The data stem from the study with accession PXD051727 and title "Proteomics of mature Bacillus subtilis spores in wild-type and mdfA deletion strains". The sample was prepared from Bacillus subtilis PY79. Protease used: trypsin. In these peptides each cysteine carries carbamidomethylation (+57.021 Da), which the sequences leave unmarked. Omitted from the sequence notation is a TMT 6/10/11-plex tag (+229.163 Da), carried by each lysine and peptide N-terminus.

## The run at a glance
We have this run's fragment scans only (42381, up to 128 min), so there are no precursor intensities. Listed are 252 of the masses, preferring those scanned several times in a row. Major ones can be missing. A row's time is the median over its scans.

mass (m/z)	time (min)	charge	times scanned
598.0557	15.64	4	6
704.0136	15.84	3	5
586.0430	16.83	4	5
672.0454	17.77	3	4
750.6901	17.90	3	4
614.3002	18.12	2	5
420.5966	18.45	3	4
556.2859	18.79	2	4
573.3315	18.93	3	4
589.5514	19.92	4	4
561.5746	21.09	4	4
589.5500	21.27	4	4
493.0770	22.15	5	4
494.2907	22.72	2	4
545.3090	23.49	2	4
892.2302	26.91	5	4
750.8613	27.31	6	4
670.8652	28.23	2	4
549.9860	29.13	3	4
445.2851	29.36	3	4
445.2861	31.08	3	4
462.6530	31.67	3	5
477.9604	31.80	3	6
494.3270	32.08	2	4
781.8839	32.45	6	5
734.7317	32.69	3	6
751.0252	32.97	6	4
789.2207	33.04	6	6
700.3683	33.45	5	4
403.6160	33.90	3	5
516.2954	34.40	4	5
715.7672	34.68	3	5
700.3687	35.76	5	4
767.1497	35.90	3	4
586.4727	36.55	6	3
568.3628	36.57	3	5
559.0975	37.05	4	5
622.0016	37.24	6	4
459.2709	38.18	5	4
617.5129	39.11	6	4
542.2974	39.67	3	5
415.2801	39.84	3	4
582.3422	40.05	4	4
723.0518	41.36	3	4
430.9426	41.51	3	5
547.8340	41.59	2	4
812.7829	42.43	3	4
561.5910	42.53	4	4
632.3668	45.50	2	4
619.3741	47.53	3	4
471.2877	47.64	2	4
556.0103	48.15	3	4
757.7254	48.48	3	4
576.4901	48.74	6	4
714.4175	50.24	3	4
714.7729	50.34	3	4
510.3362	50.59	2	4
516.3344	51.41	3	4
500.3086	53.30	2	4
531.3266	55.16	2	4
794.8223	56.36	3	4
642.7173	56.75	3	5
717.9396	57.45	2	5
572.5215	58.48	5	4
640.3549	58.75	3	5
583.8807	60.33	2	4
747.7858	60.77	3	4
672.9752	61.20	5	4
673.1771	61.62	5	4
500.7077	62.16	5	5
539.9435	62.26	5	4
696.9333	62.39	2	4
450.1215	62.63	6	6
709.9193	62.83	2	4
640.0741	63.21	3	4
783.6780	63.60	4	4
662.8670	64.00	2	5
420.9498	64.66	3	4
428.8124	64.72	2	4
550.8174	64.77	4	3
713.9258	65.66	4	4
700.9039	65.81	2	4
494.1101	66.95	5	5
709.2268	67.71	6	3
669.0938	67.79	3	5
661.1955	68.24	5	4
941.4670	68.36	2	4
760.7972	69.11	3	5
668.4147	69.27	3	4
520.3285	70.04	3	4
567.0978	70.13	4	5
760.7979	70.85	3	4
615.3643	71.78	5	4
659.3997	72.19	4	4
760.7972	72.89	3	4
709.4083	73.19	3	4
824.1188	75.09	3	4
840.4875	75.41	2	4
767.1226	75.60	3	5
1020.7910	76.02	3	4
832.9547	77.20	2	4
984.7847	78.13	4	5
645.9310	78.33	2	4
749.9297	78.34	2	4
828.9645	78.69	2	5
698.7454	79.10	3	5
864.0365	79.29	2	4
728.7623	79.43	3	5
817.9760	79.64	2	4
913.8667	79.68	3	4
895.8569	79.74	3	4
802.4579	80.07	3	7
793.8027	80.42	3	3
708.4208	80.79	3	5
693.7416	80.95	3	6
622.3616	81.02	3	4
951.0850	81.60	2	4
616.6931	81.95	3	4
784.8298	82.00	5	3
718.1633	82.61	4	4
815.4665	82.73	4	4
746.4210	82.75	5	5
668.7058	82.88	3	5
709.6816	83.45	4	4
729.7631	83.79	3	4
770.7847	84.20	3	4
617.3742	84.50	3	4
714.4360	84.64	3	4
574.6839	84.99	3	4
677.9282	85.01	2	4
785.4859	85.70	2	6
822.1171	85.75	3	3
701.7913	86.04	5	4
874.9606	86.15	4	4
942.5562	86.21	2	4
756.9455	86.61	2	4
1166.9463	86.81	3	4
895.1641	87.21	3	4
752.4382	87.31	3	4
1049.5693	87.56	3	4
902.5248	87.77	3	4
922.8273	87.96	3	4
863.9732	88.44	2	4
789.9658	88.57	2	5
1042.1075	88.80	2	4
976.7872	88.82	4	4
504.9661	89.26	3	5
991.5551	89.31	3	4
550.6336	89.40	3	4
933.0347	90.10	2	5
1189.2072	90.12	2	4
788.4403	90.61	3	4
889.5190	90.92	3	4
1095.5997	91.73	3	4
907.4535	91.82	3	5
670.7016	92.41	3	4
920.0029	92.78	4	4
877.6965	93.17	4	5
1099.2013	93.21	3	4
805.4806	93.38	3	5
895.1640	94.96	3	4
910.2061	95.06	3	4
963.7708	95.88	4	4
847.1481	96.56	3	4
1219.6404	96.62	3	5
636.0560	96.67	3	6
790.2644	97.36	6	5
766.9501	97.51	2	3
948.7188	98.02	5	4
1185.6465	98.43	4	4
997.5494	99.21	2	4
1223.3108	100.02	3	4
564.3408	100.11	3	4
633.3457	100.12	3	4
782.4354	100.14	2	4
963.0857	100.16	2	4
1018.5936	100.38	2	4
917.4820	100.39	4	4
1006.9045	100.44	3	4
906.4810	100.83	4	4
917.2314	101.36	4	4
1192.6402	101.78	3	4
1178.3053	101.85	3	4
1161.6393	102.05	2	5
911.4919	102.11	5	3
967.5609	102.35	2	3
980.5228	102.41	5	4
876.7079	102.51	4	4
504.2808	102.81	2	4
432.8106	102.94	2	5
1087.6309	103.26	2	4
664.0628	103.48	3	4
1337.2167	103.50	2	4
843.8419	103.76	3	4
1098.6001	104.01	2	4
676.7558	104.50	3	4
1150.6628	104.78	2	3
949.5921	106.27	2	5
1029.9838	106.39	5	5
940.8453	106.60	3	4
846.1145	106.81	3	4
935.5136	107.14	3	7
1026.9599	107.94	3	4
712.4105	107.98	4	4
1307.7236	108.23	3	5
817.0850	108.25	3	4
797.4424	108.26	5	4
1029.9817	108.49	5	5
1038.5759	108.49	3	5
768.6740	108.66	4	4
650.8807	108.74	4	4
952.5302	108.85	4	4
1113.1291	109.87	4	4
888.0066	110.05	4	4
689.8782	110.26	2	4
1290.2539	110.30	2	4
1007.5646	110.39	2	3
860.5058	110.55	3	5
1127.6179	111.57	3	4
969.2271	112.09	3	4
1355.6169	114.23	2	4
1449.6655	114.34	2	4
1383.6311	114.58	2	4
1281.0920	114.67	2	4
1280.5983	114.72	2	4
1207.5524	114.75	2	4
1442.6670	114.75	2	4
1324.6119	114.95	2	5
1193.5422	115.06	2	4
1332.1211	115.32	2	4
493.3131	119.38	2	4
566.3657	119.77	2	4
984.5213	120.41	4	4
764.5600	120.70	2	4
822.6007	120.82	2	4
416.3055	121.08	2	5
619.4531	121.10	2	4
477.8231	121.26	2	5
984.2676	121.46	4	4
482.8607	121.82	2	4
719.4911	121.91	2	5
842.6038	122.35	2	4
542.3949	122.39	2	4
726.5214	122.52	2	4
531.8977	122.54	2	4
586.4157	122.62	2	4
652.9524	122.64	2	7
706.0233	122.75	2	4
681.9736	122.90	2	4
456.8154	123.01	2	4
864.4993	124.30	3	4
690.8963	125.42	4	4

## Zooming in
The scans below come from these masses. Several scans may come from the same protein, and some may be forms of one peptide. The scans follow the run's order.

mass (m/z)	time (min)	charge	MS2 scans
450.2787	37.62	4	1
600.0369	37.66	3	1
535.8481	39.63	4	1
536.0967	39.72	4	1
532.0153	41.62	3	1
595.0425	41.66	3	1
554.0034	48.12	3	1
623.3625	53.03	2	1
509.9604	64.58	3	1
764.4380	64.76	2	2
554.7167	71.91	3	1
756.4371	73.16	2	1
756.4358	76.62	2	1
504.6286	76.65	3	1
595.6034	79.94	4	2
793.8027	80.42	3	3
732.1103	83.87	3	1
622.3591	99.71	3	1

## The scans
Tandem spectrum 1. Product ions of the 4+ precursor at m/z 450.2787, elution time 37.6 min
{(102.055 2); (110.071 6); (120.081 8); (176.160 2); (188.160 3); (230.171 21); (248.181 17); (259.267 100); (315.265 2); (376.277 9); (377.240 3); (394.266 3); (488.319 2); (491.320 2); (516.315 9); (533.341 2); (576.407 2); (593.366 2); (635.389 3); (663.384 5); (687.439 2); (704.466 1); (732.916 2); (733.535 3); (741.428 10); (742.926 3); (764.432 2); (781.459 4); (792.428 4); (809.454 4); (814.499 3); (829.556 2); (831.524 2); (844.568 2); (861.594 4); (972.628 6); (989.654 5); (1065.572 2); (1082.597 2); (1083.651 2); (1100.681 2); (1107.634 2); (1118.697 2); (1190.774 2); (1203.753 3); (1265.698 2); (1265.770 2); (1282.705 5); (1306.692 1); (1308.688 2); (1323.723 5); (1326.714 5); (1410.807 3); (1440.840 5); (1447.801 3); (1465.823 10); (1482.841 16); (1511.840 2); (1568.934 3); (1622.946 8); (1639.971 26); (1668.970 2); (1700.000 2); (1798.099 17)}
Ion assignments: [(376.277, "y1"), (733.535, "y2"), (861.594, "y3"), (989.654, "y4"), (1118.697, "y5"), (1265.770, "y6"), (377.240, "b1"), (533.341, "b2"), (809.454, "b4"), (1065.572, "b6"), (844.568, "y3-NH3"), (972.628, "y4-NH3"), (1100.681, "y5-H2O"), (516.315, "b2-NH3"), (663.384, "b3-NH3"), (792.428, "b4-NH3"), (781.459, "a4"), (1798.099, "prec"), (102.055, "Imm-E"), (120.081, "Imm-F"), (230.171, "whole tag")]
Possible sequences:
- FRFEQQKK - firm

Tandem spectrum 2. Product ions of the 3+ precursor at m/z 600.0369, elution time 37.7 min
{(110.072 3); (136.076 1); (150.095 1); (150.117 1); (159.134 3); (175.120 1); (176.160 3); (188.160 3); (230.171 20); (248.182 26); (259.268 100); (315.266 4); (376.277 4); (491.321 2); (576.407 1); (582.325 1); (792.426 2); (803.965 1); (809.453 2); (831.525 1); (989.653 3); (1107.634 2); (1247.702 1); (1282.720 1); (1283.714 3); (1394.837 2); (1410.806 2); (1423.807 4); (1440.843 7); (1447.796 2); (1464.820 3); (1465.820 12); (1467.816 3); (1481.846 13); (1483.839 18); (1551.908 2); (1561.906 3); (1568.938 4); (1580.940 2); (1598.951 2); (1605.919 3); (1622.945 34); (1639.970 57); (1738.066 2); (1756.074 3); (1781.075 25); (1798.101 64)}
Same neutral mass as scan 1, at another charge and at about the same time. Shared peaks include that scan's b4, y1 and y4.
Ion assignments: [(376.277, "y1"), (989.653, "y4"), (809.453, "b4"), (792.426, "b4-NH3"), (1798.101, "prec"), (230.171, "whole tag")]
Possible sequences:
- FRFEQQKK - good

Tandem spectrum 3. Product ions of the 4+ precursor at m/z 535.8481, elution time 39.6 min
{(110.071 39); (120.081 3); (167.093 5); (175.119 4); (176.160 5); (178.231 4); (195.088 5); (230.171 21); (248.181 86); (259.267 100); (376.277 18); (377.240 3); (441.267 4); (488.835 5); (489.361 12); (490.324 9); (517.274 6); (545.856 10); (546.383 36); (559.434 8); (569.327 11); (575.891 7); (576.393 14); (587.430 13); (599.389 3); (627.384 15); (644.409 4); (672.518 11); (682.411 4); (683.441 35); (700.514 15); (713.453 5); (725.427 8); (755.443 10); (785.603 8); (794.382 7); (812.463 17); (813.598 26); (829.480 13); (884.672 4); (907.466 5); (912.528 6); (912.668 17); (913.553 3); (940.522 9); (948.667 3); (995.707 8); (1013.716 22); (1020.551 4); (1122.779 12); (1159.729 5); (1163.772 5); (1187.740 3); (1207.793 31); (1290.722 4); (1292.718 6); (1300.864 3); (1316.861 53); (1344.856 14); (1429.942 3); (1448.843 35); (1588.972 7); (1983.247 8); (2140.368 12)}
Ion assignments: [(376.277, "y1"), (489.361, "y2"), (546.383, "y3"), (683.441, "y4"), (587.430, "b1"), (700.514, "b2"), (813.598, "b3"), (912.668, "b4"), (1013.716, "b5"), (575.891, "b6^2+"), (1207.793, "b7"), (1344.856, "b8"), (995.707, "b5-H2O"), (559.434, "a1"), (672.518, "a2"), (785.603, "a3"), (884.672, "a4"), (1316.861, "a8"), (2140.368, "prec"), (110.071, "Imm-H"), (230.171, "whole tag")]
Possible sequences:
- KILVTHGHLHGIK - firm

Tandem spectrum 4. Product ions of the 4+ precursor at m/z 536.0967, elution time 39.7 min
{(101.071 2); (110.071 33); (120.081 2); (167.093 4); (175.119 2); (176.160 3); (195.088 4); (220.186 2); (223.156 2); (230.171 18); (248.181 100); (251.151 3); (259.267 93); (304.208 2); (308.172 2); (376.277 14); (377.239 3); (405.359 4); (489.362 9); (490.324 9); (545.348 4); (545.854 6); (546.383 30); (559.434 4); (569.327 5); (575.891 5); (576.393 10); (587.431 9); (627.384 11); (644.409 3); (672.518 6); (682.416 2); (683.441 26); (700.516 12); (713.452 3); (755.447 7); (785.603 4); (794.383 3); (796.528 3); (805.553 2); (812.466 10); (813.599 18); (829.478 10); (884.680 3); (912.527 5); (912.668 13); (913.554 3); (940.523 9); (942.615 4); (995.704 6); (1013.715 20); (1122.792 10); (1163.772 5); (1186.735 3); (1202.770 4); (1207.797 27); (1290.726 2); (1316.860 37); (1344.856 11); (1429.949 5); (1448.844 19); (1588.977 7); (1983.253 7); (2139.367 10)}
Ion assignments: [(376.277, "y1"), (489.362, "y2"), (546.383, "y3"), (683.441, "y4"), (796.528, "y5"), (587.431, "b1"), (700.516, "b2"), (813.599, "b3"), (912.668, "b4"), (1013.715, "b5"), (575.891, "b6^2+"), (1207.797, "b7"), (1344.856, "b8"), (995.704, "b5-H2O"), (559.434, "a1"), (672.518, "a2"), (785.603, "a3"), (1316.860, "a8"), (308.172, "int(GHL)"), (110.071, "Imm-H"), (230.171, "whole tag"), (576.393, "b6^2+ 13C")]
Possible sequences:
- KILVTHGHLHGIK as its M+1 isotope - firm

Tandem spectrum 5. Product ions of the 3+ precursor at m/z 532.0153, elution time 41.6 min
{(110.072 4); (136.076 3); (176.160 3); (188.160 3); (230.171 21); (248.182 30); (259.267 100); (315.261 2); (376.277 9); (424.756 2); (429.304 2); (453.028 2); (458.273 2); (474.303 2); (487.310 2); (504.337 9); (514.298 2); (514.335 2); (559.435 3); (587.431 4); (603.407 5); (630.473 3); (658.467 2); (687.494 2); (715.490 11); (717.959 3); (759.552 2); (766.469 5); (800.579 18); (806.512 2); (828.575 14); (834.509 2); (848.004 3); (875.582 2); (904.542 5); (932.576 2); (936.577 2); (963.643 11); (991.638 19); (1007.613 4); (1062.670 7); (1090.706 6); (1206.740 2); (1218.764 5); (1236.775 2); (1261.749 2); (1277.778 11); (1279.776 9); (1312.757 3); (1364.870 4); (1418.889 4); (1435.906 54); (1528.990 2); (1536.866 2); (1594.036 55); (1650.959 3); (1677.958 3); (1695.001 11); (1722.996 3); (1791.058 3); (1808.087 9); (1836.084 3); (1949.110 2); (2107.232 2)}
Ion assignments: [(376.277, "y1"), (504.337, "y2"), (603.407, "y3"), (766.469, "y4"), (936.577, "y6"), (1007.613, "y7"), (587.431, "b1"), (658.467, "b2"), (715.490, "b3"), (828.575, "b4"), (991.638, "b5"), (1090.706, "b6"), (1218.764, "b7"), (487.310, "y2-NH3"), (559.435, "a1"), (630.473, "a2"), (687.494, "a3"), (800.579, "a4"), (963.643, "a5"), (1594.036, "prec"), (136.076, "Imm-Y"), (230.171, "whole tag")]
Possible sequences:
- KAGLYVQK - firm

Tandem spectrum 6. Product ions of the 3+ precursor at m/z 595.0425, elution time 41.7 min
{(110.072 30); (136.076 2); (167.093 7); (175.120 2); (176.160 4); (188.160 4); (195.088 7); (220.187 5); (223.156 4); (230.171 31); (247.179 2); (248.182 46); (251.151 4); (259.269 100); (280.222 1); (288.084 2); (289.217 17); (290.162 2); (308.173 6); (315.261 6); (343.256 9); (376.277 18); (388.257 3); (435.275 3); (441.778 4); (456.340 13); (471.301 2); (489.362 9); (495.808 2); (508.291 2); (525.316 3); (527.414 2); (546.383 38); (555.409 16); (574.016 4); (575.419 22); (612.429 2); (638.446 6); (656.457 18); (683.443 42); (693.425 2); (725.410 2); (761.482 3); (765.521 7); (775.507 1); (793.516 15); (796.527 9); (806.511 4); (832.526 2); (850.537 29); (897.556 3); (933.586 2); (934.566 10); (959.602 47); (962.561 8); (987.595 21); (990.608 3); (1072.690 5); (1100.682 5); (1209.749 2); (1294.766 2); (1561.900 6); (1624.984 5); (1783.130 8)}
Compared with scan 3, this peptide measures about 357.26 Da lighter. Recurring here: scan 3's y1, y2, y3 and y4. Shifted by that mass: scan 3's b2 to 343.256 (b1 here), b3 to 456.340 (b2 here), b4 to 555.409 (b3 here), b5 to 656.457 (b4 here), b7 to 850.537 (b6 here).
Ion assignments: [(376.277, "y1"), (489.362, "y2"), (546.383, "y3"), (683.443, "y4"), (796.527, "y5"), (933.586, "y6"), (990.608, "y7"), (495.808, "y7^2+"), (343.256, "b1"), (456.340, "b2"), (555.409, "b3"), (656.457, "b4"), (793.516, "b5"), (850.537, "b6"), (987.595, "b7"), (1100.682, "b8"), (1294.766, "b10"), (638.446, "b4-H2O"), (775.507, "b5-H2O"), (388.257, "b5-H2O^2+"), (832.526, "b6-H2O"), (315.261, "a1"), (527.414, "a3"), (765.521, "a5"), (959.602, "a7"), (1072.690, "a8"), (167.093, "int(HG-CO)"), (195.088, "int(HG)"), (223.156, "int(HL-CO)"), (251.151, "int(HL)"), (308.173, "int(GHL)"), (110.072, "Imm-H"), (230.171, "whole tag")]
Possible sequences:
- ILVTHGHLHGIK - firm

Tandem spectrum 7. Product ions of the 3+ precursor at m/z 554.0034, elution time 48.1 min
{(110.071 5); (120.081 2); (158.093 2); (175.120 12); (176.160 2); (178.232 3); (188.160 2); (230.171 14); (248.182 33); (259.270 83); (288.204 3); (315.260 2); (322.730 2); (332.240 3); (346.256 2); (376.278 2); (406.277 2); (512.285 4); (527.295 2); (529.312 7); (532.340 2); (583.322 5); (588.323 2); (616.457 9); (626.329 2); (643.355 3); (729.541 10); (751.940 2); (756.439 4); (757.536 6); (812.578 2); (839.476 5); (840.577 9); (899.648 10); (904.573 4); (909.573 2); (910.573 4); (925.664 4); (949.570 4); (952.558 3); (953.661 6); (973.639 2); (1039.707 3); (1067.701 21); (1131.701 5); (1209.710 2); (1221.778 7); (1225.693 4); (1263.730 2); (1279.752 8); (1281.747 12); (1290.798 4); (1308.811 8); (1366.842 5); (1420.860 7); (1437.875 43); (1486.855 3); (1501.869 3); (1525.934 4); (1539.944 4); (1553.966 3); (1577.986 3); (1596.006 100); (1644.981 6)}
Ion assignments: [(175.120, "y1"), (288.204, "y2"), (529.312, "y5"), (643.355, "y6"), (756.439, "y7"), (322.730, "b2^2+"), (757.536, "b3"), (904.573, "b4"), (1131.701, "b6"), (158.093, "y1-NH3"), (512.285, "y5-NH3"), (626.329, "y6-NH3"), (839.476, "y8-CH4SO"), (952.558, "y9-CH4SO"), (840.577, "b4-CH4SO"), (953.661, "b5-CH4SO"), (1067.701, "b6-CH4SO"), (1221.778, "b8-CH4SO"), (1308.811, "b9-CH4SO"), (616.457, "a2"), (729.541, "a3"), (230.171, "whole tag")]
Possible sequences:
- GKLM[Oxidation]INPGSIR - good

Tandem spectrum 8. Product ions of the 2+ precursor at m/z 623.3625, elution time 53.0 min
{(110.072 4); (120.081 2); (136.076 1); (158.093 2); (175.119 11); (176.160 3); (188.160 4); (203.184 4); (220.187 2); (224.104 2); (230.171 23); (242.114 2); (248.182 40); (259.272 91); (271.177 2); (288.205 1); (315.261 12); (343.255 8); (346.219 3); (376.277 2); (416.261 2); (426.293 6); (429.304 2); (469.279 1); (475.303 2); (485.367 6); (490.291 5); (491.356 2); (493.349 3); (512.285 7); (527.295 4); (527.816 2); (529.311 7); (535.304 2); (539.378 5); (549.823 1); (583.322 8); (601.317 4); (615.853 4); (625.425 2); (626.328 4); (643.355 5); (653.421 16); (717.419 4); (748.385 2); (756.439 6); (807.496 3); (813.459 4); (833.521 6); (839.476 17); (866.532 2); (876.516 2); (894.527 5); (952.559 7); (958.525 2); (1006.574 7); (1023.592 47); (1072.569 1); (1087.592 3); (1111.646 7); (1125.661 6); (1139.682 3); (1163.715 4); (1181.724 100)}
Relative to scan 7, the neutral mass is about 414.28 Da lighter. Shared peaks include that scan's y1, y2, y5, y6 and y7. Shifted by that mass: scan 7's b3 to 343.255 (b1 here), b4 to 490.291 (b2 here), b6 to 717.419 (b4 here).
Ion assignments: [(175.119, "y1"), (288.205, "y2"), (529.311, "y5"), (643.355, "y6"), (756.439, "y7"), (343.255, "b1"), (490.291, "b2"), (717.419, "b4"), (958.525, "b7"), (158.093, "y1-NH3"), (271.177, "y2-NH3"), (512.285, "y5-NH3"), (626.328, "y6-NH3"), (839.476, "y8-CH4SO"), (426.293, "b2-CH4SO"), (539.378, "b3-CH4SO"), (653.421, "b4-CH4SO"), (807.496, "b6-CH4SO"), (894.527, "b7-CH4SO"), (315.261, "a1"), (230.171, "whole tag")]
Possible sequences:
- LM[Oxidation]INPGSIR - good

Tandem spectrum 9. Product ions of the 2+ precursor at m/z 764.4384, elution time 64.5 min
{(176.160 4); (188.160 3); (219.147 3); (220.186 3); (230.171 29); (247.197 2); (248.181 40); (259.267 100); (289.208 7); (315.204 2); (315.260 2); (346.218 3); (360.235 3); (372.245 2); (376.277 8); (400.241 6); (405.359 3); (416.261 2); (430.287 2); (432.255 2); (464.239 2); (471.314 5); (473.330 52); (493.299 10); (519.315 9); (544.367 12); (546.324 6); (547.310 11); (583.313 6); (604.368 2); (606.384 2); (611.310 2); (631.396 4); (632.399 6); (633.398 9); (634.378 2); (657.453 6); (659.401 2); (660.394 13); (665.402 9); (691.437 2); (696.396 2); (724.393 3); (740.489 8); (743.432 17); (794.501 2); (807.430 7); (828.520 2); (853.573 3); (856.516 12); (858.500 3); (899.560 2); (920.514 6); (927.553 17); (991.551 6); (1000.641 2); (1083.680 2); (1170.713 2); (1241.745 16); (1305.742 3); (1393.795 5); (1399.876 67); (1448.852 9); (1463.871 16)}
Ion assignments: [(376.277, "y1"), (473.330, "y2"), (544.367, "y3"), (657.453, "y4"), (464.239, "b2"), (611.310, "b3"), (724.393, "b4"), (740.489, "y5-CH4SO"), (853.573, "y6-CH4SO"), (1000.641, "y7-CH4SO"), (400.241, "b2-CH4SO"), (547.310, "b3-CH4SO"), (660.394, "b4-CH4SO"), (807.430, "b5-CH4SO"), (920.514, "b6-CH4SO"), (991.551, "b7-CH4SO"), (289.208, "a1"), (583.313, "a3"), (696.396, "a4"), (230.171, "whole tag")]
Possible sequences:
- SM[Oxidation]FLM[Oxidation]LAPK - firm

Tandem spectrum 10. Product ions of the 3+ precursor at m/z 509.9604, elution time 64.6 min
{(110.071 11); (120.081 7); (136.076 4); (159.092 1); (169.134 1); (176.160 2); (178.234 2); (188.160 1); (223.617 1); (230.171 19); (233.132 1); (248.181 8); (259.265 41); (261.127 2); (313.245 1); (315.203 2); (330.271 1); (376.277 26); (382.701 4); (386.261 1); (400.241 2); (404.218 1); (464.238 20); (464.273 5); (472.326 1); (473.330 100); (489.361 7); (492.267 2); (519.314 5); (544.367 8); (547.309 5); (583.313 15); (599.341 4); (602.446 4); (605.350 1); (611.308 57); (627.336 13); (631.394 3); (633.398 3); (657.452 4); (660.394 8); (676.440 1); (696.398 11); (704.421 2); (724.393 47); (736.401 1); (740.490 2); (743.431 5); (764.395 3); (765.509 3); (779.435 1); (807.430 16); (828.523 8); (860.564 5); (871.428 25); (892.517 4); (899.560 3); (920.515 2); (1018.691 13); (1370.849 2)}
The same neutral mass as scan 9, at another charge and at about the same time. Shared peaks include that scan's b2, b3, b4, y1, y2, y3 and y4.
Ion assignments: [(376.277, "y1"), (473.330, "y2"), (544.367, "y3"), (657.452, "y4"), (464.238, "b2"), (611.308, "b3"), (724.393, "b4"), (871.428, "b5"), (740.490, "y5-CH4SO"), (400.241, "b2-CH4SO"), (547.309, "b3-CH4SO"), (660.394, "b4-CH4SO"), (807.430, "b5-CH4SO"), (920.515, "b6-CH4SO"), (583.313, "a3"), (696.398, "a4"), (233.132, "int(LM[Oxidation]-CO)"), (261.127, "int(LM[Oxidation])"), (120.081, "Imm-F"), (230.171, "whole tag")]
Possible sequences:
- SM[Oxidation]FLM[Oxidation]LAPK - firm

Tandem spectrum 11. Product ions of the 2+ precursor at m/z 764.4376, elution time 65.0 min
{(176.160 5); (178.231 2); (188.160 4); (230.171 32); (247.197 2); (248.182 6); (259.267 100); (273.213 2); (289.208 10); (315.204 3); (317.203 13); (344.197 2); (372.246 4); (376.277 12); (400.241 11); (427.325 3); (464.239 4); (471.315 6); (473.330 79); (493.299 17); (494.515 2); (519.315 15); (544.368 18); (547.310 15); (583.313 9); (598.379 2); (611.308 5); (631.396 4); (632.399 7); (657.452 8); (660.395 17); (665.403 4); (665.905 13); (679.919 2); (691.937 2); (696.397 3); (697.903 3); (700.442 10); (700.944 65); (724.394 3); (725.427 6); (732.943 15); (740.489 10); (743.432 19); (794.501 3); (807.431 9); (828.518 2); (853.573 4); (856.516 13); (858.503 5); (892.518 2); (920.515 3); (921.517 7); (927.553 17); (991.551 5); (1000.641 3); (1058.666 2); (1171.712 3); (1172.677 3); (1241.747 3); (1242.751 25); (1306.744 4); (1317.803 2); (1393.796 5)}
Same neutral mass as scan 10, in a different charge state and at about the same time. Shared peaks include that scan's b2, b3, b4, y1, y2, y3 and y4.
Ion assignments: [(376.277, "y1"), (473.330, "y2"), (544.368, "y3"), (657.452, "y4"), (317.203, "b1"), (464.239, "b2"), (611.308, "b3"), (724.394, "b4"), (740.489, "y5-CH4SO"), (853.573, "y6-CH4SO"), (1000.641, "y7-CH4SO"), (400.241, "b2-CH4SO"), (547.310, "b3-CH4SO"), (660.395, "b4-CH4SO"), (807.431, "b5-CH4SO"), (920.515, "b6-CH4SO"), (991.551, "b7-CH4SO"), (289.208, "a1"), (583.313, "a3"), (696.397, "a4"), (230.171, "whole tag")]
Possible sequences:
- SM[Oxidation]FLM[Oxidation]LAPK - firm

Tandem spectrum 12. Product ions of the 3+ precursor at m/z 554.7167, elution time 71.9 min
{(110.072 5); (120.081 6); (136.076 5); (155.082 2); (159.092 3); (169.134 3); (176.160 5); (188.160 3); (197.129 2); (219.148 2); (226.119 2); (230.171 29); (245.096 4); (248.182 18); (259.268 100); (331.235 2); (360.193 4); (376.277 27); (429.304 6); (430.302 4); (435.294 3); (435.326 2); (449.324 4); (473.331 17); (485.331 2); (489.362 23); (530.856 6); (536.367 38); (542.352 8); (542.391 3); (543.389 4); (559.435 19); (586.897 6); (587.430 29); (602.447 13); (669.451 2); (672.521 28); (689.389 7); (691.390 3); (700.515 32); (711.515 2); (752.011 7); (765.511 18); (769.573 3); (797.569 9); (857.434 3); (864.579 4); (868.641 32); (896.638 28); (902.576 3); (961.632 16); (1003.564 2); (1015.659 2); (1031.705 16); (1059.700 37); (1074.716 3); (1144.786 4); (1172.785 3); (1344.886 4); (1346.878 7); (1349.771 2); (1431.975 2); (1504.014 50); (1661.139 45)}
Ion assignments: [(376.277, "y1"), (489.362, "y2"), (602.447, "y3"), (765.511, "y4"), (864.579, "y5"), (961.632, "y6"), (1074.716, "y7"), (587.430, "b1"), (700.515, "b2"), (797.569, "b3"), (896.638, "b4"), (1059.700, "b5"), (1172.785, "b6"), (586.897, "b6^2+"), (559.435, "a1"), (672.521, "a2"), (769.573, "a3"), (868.641, "a4"), (1031.705, "a5"), (1144.786, "a6"), (1661.139, "prec"), (360.193, "int(PVY)"), (136.076, "Imm-Y"), (230.171, "whole tag")]
Possible sequences:
- KLPVYILK as its M+1 isotope - firm

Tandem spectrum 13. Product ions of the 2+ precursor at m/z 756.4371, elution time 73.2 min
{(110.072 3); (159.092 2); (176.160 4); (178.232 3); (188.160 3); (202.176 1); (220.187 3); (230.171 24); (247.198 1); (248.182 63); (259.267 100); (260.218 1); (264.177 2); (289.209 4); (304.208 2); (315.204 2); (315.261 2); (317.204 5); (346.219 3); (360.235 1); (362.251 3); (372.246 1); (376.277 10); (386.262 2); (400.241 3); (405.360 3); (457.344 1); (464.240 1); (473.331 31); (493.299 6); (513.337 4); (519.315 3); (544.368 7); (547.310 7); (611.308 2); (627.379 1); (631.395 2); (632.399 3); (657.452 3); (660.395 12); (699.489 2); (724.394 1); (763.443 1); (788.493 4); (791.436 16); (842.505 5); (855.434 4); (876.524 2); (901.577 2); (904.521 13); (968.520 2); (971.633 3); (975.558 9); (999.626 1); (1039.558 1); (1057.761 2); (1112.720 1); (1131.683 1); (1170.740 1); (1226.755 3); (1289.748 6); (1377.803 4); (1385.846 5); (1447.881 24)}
Compared with scan 10, the neutral mass is about 16.00 Da lighter. Recurring here: scan 10's b2, b3, b4, y1, y2, y3 and y4. Moved by the same mass: that scan's b5 to 855.434.
Ion assignments: [(376.277, "y1"), (473.331, "y2"), (544.368, "y3"), (657.452, "y4"), (788.493, "y5"), (901.577, "y6"), (317.204, "b1"), (464.240, "b2"), (611.308, "b3"), (724.394, "b4"), (855.434, "b5"), (968.520, "b6"), (1039.558, "b7"), (1131.683, "y8-CH4SO"), (400.241, "b2-CH4SO"), (547.310, "b3-CH4SO"), (660.395, "b4-CH4SO"), (791.436, "b5-CH4SO"), (904.521, "b6-CH4SO"), (975.558, "b7-CH4SO"), (289.209, "a1"), (230.171, "whole tag")]
Possible sequences:
- SM[Oxidation]FLMLAPK - firm

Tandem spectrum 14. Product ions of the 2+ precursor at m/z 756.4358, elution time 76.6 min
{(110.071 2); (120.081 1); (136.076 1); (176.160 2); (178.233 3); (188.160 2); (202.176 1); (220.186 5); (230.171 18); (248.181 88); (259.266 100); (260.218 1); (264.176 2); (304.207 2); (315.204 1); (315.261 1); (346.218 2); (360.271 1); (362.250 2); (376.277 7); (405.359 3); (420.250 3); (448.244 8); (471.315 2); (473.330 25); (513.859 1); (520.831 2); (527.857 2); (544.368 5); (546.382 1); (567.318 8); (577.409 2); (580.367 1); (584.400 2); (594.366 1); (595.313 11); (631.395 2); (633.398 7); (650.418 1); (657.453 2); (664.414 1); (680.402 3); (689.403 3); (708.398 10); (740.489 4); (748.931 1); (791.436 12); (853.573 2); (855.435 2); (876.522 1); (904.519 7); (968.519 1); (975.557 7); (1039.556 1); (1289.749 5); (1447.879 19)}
Same precursor as scan 13, but 3 min later. A modification may sit on another residue here, which would move the fragments between the two sites. The peaks in common include that scan's b5, b6, b7, y1, y2, y3 and y4.
Ion assignments: [(376.277, "y1"), (473.330, "y2"), (544.368, "y3"), (657.453, "y4"), (448.244, "b2"), (595.313, "b3"), (708.398, "b4"), (855.435, "b5"), (968.519, "b6"), (1039.556, "b7"), (740.489, "y5-CH4SO"), (853.573, "y6-CH4SO"), (791.436, "b5-CH4SO"), (904.519, "b6-CH4SO"), (975.557, "b7-CH4SO"), (420.250, "a2"), (567.318, "a3"), (680.402, "a4"), (120.081, "Imm-F"), (230.171, "whole tag")]
Possible sequences:
- SMFLM[Oxidation]LAPK - good

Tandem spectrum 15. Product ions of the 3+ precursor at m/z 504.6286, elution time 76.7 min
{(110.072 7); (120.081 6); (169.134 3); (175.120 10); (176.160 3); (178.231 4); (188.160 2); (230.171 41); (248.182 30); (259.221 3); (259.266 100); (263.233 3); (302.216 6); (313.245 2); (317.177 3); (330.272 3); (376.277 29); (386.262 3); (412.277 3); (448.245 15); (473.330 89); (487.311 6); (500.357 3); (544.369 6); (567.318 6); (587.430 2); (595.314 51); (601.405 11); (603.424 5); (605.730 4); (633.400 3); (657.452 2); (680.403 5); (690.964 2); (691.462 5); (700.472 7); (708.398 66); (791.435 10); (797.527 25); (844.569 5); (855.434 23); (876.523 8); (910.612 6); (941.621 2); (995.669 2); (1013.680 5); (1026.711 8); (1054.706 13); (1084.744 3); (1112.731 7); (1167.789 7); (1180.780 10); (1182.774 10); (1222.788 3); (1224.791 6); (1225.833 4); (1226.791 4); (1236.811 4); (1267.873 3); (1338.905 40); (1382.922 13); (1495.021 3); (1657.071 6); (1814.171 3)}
The same neutral mass as scan 13, at another charge, but 3 min later. A modification may sit on another residue here, which would move the fragments between the two sites. Recurring here: that scan's b5, y1, y2, y3 and y4.
Ion assignments: [(376.277, "y1"), (473.330, "y2"), (544.369, "y3"), (657.452, "y4"), (448.245, "b2"), (595.314, "b3"), (708.398, "b4"), (855.434, "b5"), (791.435, "b5-CH4SO"), (567.318, "a3"), (680.403, "a4"), (120.081, "Imm-F"), (230.171, "whole tag")]
Possible sequences:
- SMFLM[Oxidation]LAPK - firm

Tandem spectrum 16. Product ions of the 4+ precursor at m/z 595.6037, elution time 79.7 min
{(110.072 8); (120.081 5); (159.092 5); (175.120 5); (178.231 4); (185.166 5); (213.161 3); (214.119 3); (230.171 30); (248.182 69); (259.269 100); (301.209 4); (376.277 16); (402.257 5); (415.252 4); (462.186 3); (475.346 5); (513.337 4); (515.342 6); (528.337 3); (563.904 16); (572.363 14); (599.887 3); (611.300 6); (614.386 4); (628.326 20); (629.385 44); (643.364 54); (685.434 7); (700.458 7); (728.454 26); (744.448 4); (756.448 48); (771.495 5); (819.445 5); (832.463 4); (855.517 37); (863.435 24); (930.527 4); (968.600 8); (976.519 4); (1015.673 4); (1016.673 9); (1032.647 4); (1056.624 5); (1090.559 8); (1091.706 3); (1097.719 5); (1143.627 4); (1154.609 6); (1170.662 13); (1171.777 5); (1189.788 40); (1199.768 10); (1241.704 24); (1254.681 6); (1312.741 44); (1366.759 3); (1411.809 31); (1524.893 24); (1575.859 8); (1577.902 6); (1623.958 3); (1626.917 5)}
Ion assignments: [(175.120, "y1"), (628.326, "y5"), (1056.624, "y7"), (1170.662, "y8"), (1241.704, "y9"), (1312.741, "y10"), (1411.809, "y11"), (1524.893, "y12"), (1623.958, "y13"), (301.209, "b1"), (415.252, "b2"), (528.337, "b3"), (643.364, "b4"), (756.448, "b5"), (855.517, "b6"), (968.600, "b7"), (611.300, "y5-NH3"), (728.454, "a5"), (614.386, "int(ANAK)"), (230.171, "whole tag")]
Possible sequences:
- ANLDLVLVAANAKPPVCR - firm

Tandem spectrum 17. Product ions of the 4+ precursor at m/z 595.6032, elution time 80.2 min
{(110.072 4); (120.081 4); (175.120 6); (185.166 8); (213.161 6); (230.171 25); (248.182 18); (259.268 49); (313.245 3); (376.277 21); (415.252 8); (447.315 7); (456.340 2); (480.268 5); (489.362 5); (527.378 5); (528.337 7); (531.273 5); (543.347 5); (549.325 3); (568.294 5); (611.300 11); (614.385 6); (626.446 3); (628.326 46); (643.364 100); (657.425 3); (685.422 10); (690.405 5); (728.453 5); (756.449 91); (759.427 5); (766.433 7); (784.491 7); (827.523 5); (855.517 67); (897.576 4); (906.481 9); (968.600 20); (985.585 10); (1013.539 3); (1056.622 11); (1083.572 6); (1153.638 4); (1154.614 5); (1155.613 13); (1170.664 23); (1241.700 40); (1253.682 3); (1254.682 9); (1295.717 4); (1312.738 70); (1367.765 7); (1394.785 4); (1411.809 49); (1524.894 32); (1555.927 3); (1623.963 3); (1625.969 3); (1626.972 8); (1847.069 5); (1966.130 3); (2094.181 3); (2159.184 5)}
The same precursor as scan 16. Shared peaks include scan 16's y5, y7, y8, y9, y10, y11, y12 and y13.
Ion assignments: [(175.120, "y1"), (531.273, "y4"), (628.326, "y5"), (985.585, "y6"), (1056.622, "y7"), (1170.664, "y8"), (1241.700, "y9"), (1312.738, "y10"), (1411.809, "y11"), (1524.894, "y12"), (1623.963, "y13"), (415.252, "b2"), (528.337, "b3"), (643.364, "b4"), (756.449, "b5"), (855.517, "b6"), (968.600, "b7"), (611.300, "y5-NH3"), (1153.638, "y8-NH3"), (1295.717, "y10-NH3"), (1394.785, "y11-NH3"), (728.453, "a5"), (827.523, "a6"), (185.166, "int(LV-CO)"), (213.161, "int(LV)"), (543.347, "int(NAK)"), (614.385, "int(ANAK)"), (230.171, "whole tag")]
Possible sequences:
- ANLDLVLVAANAKPPVCR - firm

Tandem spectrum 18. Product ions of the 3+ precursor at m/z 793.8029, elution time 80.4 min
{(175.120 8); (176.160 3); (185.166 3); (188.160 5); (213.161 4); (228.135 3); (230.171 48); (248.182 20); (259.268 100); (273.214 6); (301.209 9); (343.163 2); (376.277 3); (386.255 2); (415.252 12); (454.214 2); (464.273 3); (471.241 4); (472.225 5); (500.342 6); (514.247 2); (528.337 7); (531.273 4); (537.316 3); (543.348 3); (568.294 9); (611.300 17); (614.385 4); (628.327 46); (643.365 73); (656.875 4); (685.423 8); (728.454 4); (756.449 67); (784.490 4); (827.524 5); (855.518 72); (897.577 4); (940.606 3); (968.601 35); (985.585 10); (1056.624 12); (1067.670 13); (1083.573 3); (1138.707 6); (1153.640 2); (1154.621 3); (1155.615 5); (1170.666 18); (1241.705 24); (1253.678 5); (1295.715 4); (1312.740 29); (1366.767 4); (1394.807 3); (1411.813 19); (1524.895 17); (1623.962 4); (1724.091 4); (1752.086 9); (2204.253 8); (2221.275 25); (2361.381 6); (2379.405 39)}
Same neutral mass as scan 16, in a different charge state. Shared peaks include scan 16's y5, y7, y8, y9, y10, y11, y12 and y13.
Ion assignments: [(175.120, "y1"), (531.273, "y4"), (628.327, "y5"), (985.585, "y6"), (1056.624, "y7"), (1170.666, "y8"), (1241.705, "y9"), (1312.740, "y10"), (656.875, "y10^2+"), (1411.813, "y11"), (1524.895, "y12"), (1623.962, "y13"), (301.209, "b1"), (415.252, "b2"), (528.337, "b3"), (643.365, "b4"), (756.449, "b5"), (855.518, "b6"), (968.601, "b7"), (1067.670, "b8"), (1138.707, "b9"), (1752.086, "b13"), (514.247, "y4-NH3"), (611.300, "y5-NH3"), (1153.640, "y8-NH3"), (1295.715, "y10-NH3"), (273.214, "a1"), (500.342, "a3"), (728.454, "a5"), (827.524, "a6"), (940.606, "a7"), (1724.091, "a13"), (2379.405, "prec"), (185.166, "int(LV-CO)"), (213.161, "int(LV)"), (228.135, "int(NL)"), (343.163, "int(NLD)"), (454.214, "int(PPVC)"), (543.348, "int(NAK)"), (614.385, "int(ANAK)"), (230.171, "whole tag")]
Possible sequences:
- ANLDLVLVAANAKPPVCR - firm

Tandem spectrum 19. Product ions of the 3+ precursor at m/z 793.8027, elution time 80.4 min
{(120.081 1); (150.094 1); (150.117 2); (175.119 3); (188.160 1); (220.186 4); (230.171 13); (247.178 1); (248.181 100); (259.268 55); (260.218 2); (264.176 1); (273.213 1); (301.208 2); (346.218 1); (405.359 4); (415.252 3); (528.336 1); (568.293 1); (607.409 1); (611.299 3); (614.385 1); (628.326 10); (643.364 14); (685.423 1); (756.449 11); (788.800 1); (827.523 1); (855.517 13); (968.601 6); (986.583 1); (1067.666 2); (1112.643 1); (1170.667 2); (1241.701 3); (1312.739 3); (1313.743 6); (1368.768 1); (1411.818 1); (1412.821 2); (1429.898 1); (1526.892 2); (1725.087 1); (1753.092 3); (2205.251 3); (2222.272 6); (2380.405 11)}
The same neutral mass as scan 16, at another charge. The peaks in common include that scan's b6, b7, y1, y5, y8, y9, y10 and y11.
Ion assignments: [(175.119, "y1"), (628.326, "y5"), (1170.667, "y8"), (1241.701, "y9"), (1312.739, "y10"), (1411.818, "y11"), (301.208, "b1"), (415.252, "b2"), (528.336, "b3"), (643.364, "b4"), (756.449, "b5"), (855.517, "b6"), (968.601, "b7"), (1067.666, "b8"), (611.299, "y5-NH3"), (273.213, "a1"), (827.523, "a6"), (614.385, "int(ANAK)"), (230.171, "whole tag")]
Possible sequences:
- ANLDLVLVAANAKPPVCR - firm

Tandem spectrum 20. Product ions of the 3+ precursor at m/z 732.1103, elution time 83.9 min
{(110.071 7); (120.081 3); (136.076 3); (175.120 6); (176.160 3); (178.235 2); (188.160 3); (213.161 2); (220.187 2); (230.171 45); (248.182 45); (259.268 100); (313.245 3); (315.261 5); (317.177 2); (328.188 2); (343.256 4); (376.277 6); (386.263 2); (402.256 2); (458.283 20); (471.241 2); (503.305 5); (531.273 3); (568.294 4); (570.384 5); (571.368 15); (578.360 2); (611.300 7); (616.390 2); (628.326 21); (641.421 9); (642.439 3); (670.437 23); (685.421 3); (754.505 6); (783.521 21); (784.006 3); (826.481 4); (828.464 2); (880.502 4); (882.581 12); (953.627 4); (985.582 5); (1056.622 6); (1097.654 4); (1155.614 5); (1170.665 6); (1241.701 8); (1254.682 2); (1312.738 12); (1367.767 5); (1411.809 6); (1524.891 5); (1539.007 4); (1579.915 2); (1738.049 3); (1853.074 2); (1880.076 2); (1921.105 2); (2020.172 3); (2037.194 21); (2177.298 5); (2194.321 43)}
Compared with scan 17, the neutral mass is about 185.07 Da lighter. The peaks in common include that scan's y5, y6, y7, y8, y9, y10, y11 and y12. Moved by the same mass: that scan's b3 to 343.256 (b1 here), b4 to 458.283 (b2 here), b5 to 571.368 (b3 here), b6 to 670.437 (b4 here), b7 to 783.521 (b5 here).
Ion assignments: [(175.120, "y1"), (531.273, "y4"), (628.326, "y5"), (985.582, "y6"), (1056.622, "y7"), (1170.665, "y8"), (1241.701, "y9"), (1312.738, "y10"), (1411.809, "y11"), (1524.891, "y12"), (343.256, "b1"), (458.283, "b2"), (571.368, "b3"), (670.437, "b4"), (783.521, "b5"), (953.627, "b7"), (784.006, "b11^2+"), (611.300, "y5-NH3"), (315.261, "a1"), (642.439, "a4"), (2194.321, "prec"), (328.188, "int(DLV)"), (230.171, "whole tag")]
Possible sequences:
- LDLVLVAANAKPPVCR - firm

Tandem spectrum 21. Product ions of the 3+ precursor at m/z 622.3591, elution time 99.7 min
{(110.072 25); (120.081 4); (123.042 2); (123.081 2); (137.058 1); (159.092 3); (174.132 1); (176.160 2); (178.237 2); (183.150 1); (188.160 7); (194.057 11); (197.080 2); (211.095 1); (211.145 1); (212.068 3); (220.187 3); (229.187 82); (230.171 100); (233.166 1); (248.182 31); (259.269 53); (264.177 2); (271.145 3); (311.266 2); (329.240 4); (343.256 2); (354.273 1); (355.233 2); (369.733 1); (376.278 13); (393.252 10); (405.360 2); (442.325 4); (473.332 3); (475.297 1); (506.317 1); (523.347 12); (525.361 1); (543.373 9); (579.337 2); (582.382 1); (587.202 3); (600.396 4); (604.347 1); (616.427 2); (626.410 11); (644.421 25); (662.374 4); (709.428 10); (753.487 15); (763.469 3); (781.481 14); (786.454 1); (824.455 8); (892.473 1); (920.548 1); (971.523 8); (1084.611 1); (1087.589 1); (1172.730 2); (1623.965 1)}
Ion assignments: [(376.278, "y1"), (523.347, "y2"), (709.428, "y3"), (824.455, "y4"), (971.523, "y5"), (1084.611, "y6"), (329.240, "b1"), (442.325, "b2"), (543.373, "b3"), (644.421, "b4"), (781.481, "b5"), (506.317, "y2-NH3"), (525.361, "b3-H2O"), (626.410, "b4-H2O"), (763.469, "b5-H2O"), (616.427, "a4"), (753.487, "a5"), (110.072, "Imm-H"), (120.081, "Imm-F"), (159.092, "Imm-W"), (230.171, "whole tag")]
Possible sequences:
- VITTHLFDWFK - good

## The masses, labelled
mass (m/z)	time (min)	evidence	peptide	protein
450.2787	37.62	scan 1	FRFEQQKK	infC
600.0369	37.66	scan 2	FRFEQQKK	infC
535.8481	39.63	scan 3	KILVTHGHLHGIK	ysnB
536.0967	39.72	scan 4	KILVTHGHLHGIK as its M+1 isotope	ysnB
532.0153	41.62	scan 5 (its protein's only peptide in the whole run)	KAGLYVQK	yvgK (rests on one peptide)
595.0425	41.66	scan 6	ILVTHGHLHGIK	ysnB
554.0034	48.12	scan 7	GKLM[Oxidation]INPGSIR	ysnB
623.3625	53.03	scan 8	LM[Oxidation]INPGSIR	ysnB
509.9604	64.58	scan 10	SM[Oxidation]FLM[Oxidation]LAPK	infC
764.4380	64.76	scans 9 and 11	SM[Oxidation]FLM[Oxidation]LAPK	infC
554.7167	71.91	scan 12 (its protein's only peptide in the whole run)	KLPVYILK as its M+1 isotope	yubA (rests on one peptide)
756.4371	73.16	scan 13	SM[Oxidation]FLMLAPK	infC
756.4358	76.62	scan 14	SMFLM[Oxidation]LAPK	infC
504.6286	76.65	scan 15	SMFLM[Oxidation]LAPK	infC
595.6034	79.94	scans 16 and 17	ANLDLVLVAANAKPPVCR	infC
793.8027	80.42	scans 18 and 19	ANLDLVLVAANAKPPVCR	infC
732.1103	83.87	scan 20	LDLVLVAANAKPPVCR	infC
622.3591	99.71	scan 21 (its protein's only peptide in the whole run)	VITTHLFDWFK	yubA (rests on one peptide)

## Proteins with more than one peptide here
- Scans 1, 2, 9, 10, 11, 13, 14, 15, 16, 17, 18, 19 and 20: 4 peptides of Translation initiation factor IF-3 (infC, P55872). These scans cover residues 42-59, 66-73 and 161-169 of its 173 residues.
- Scans 3, 4, 6, 7 and 8: 4 peptides of Probable metallophosphoesterase YsnB (ysnB, P94559). These scans cover residues 73-85 and 118-128 of its 169 residues.
- Scans 12 and 21: 2 peptides of Putative transport protein YubA (yubA, O32086). These scans cover residues 202-209 and 359-369 of its 388 residues.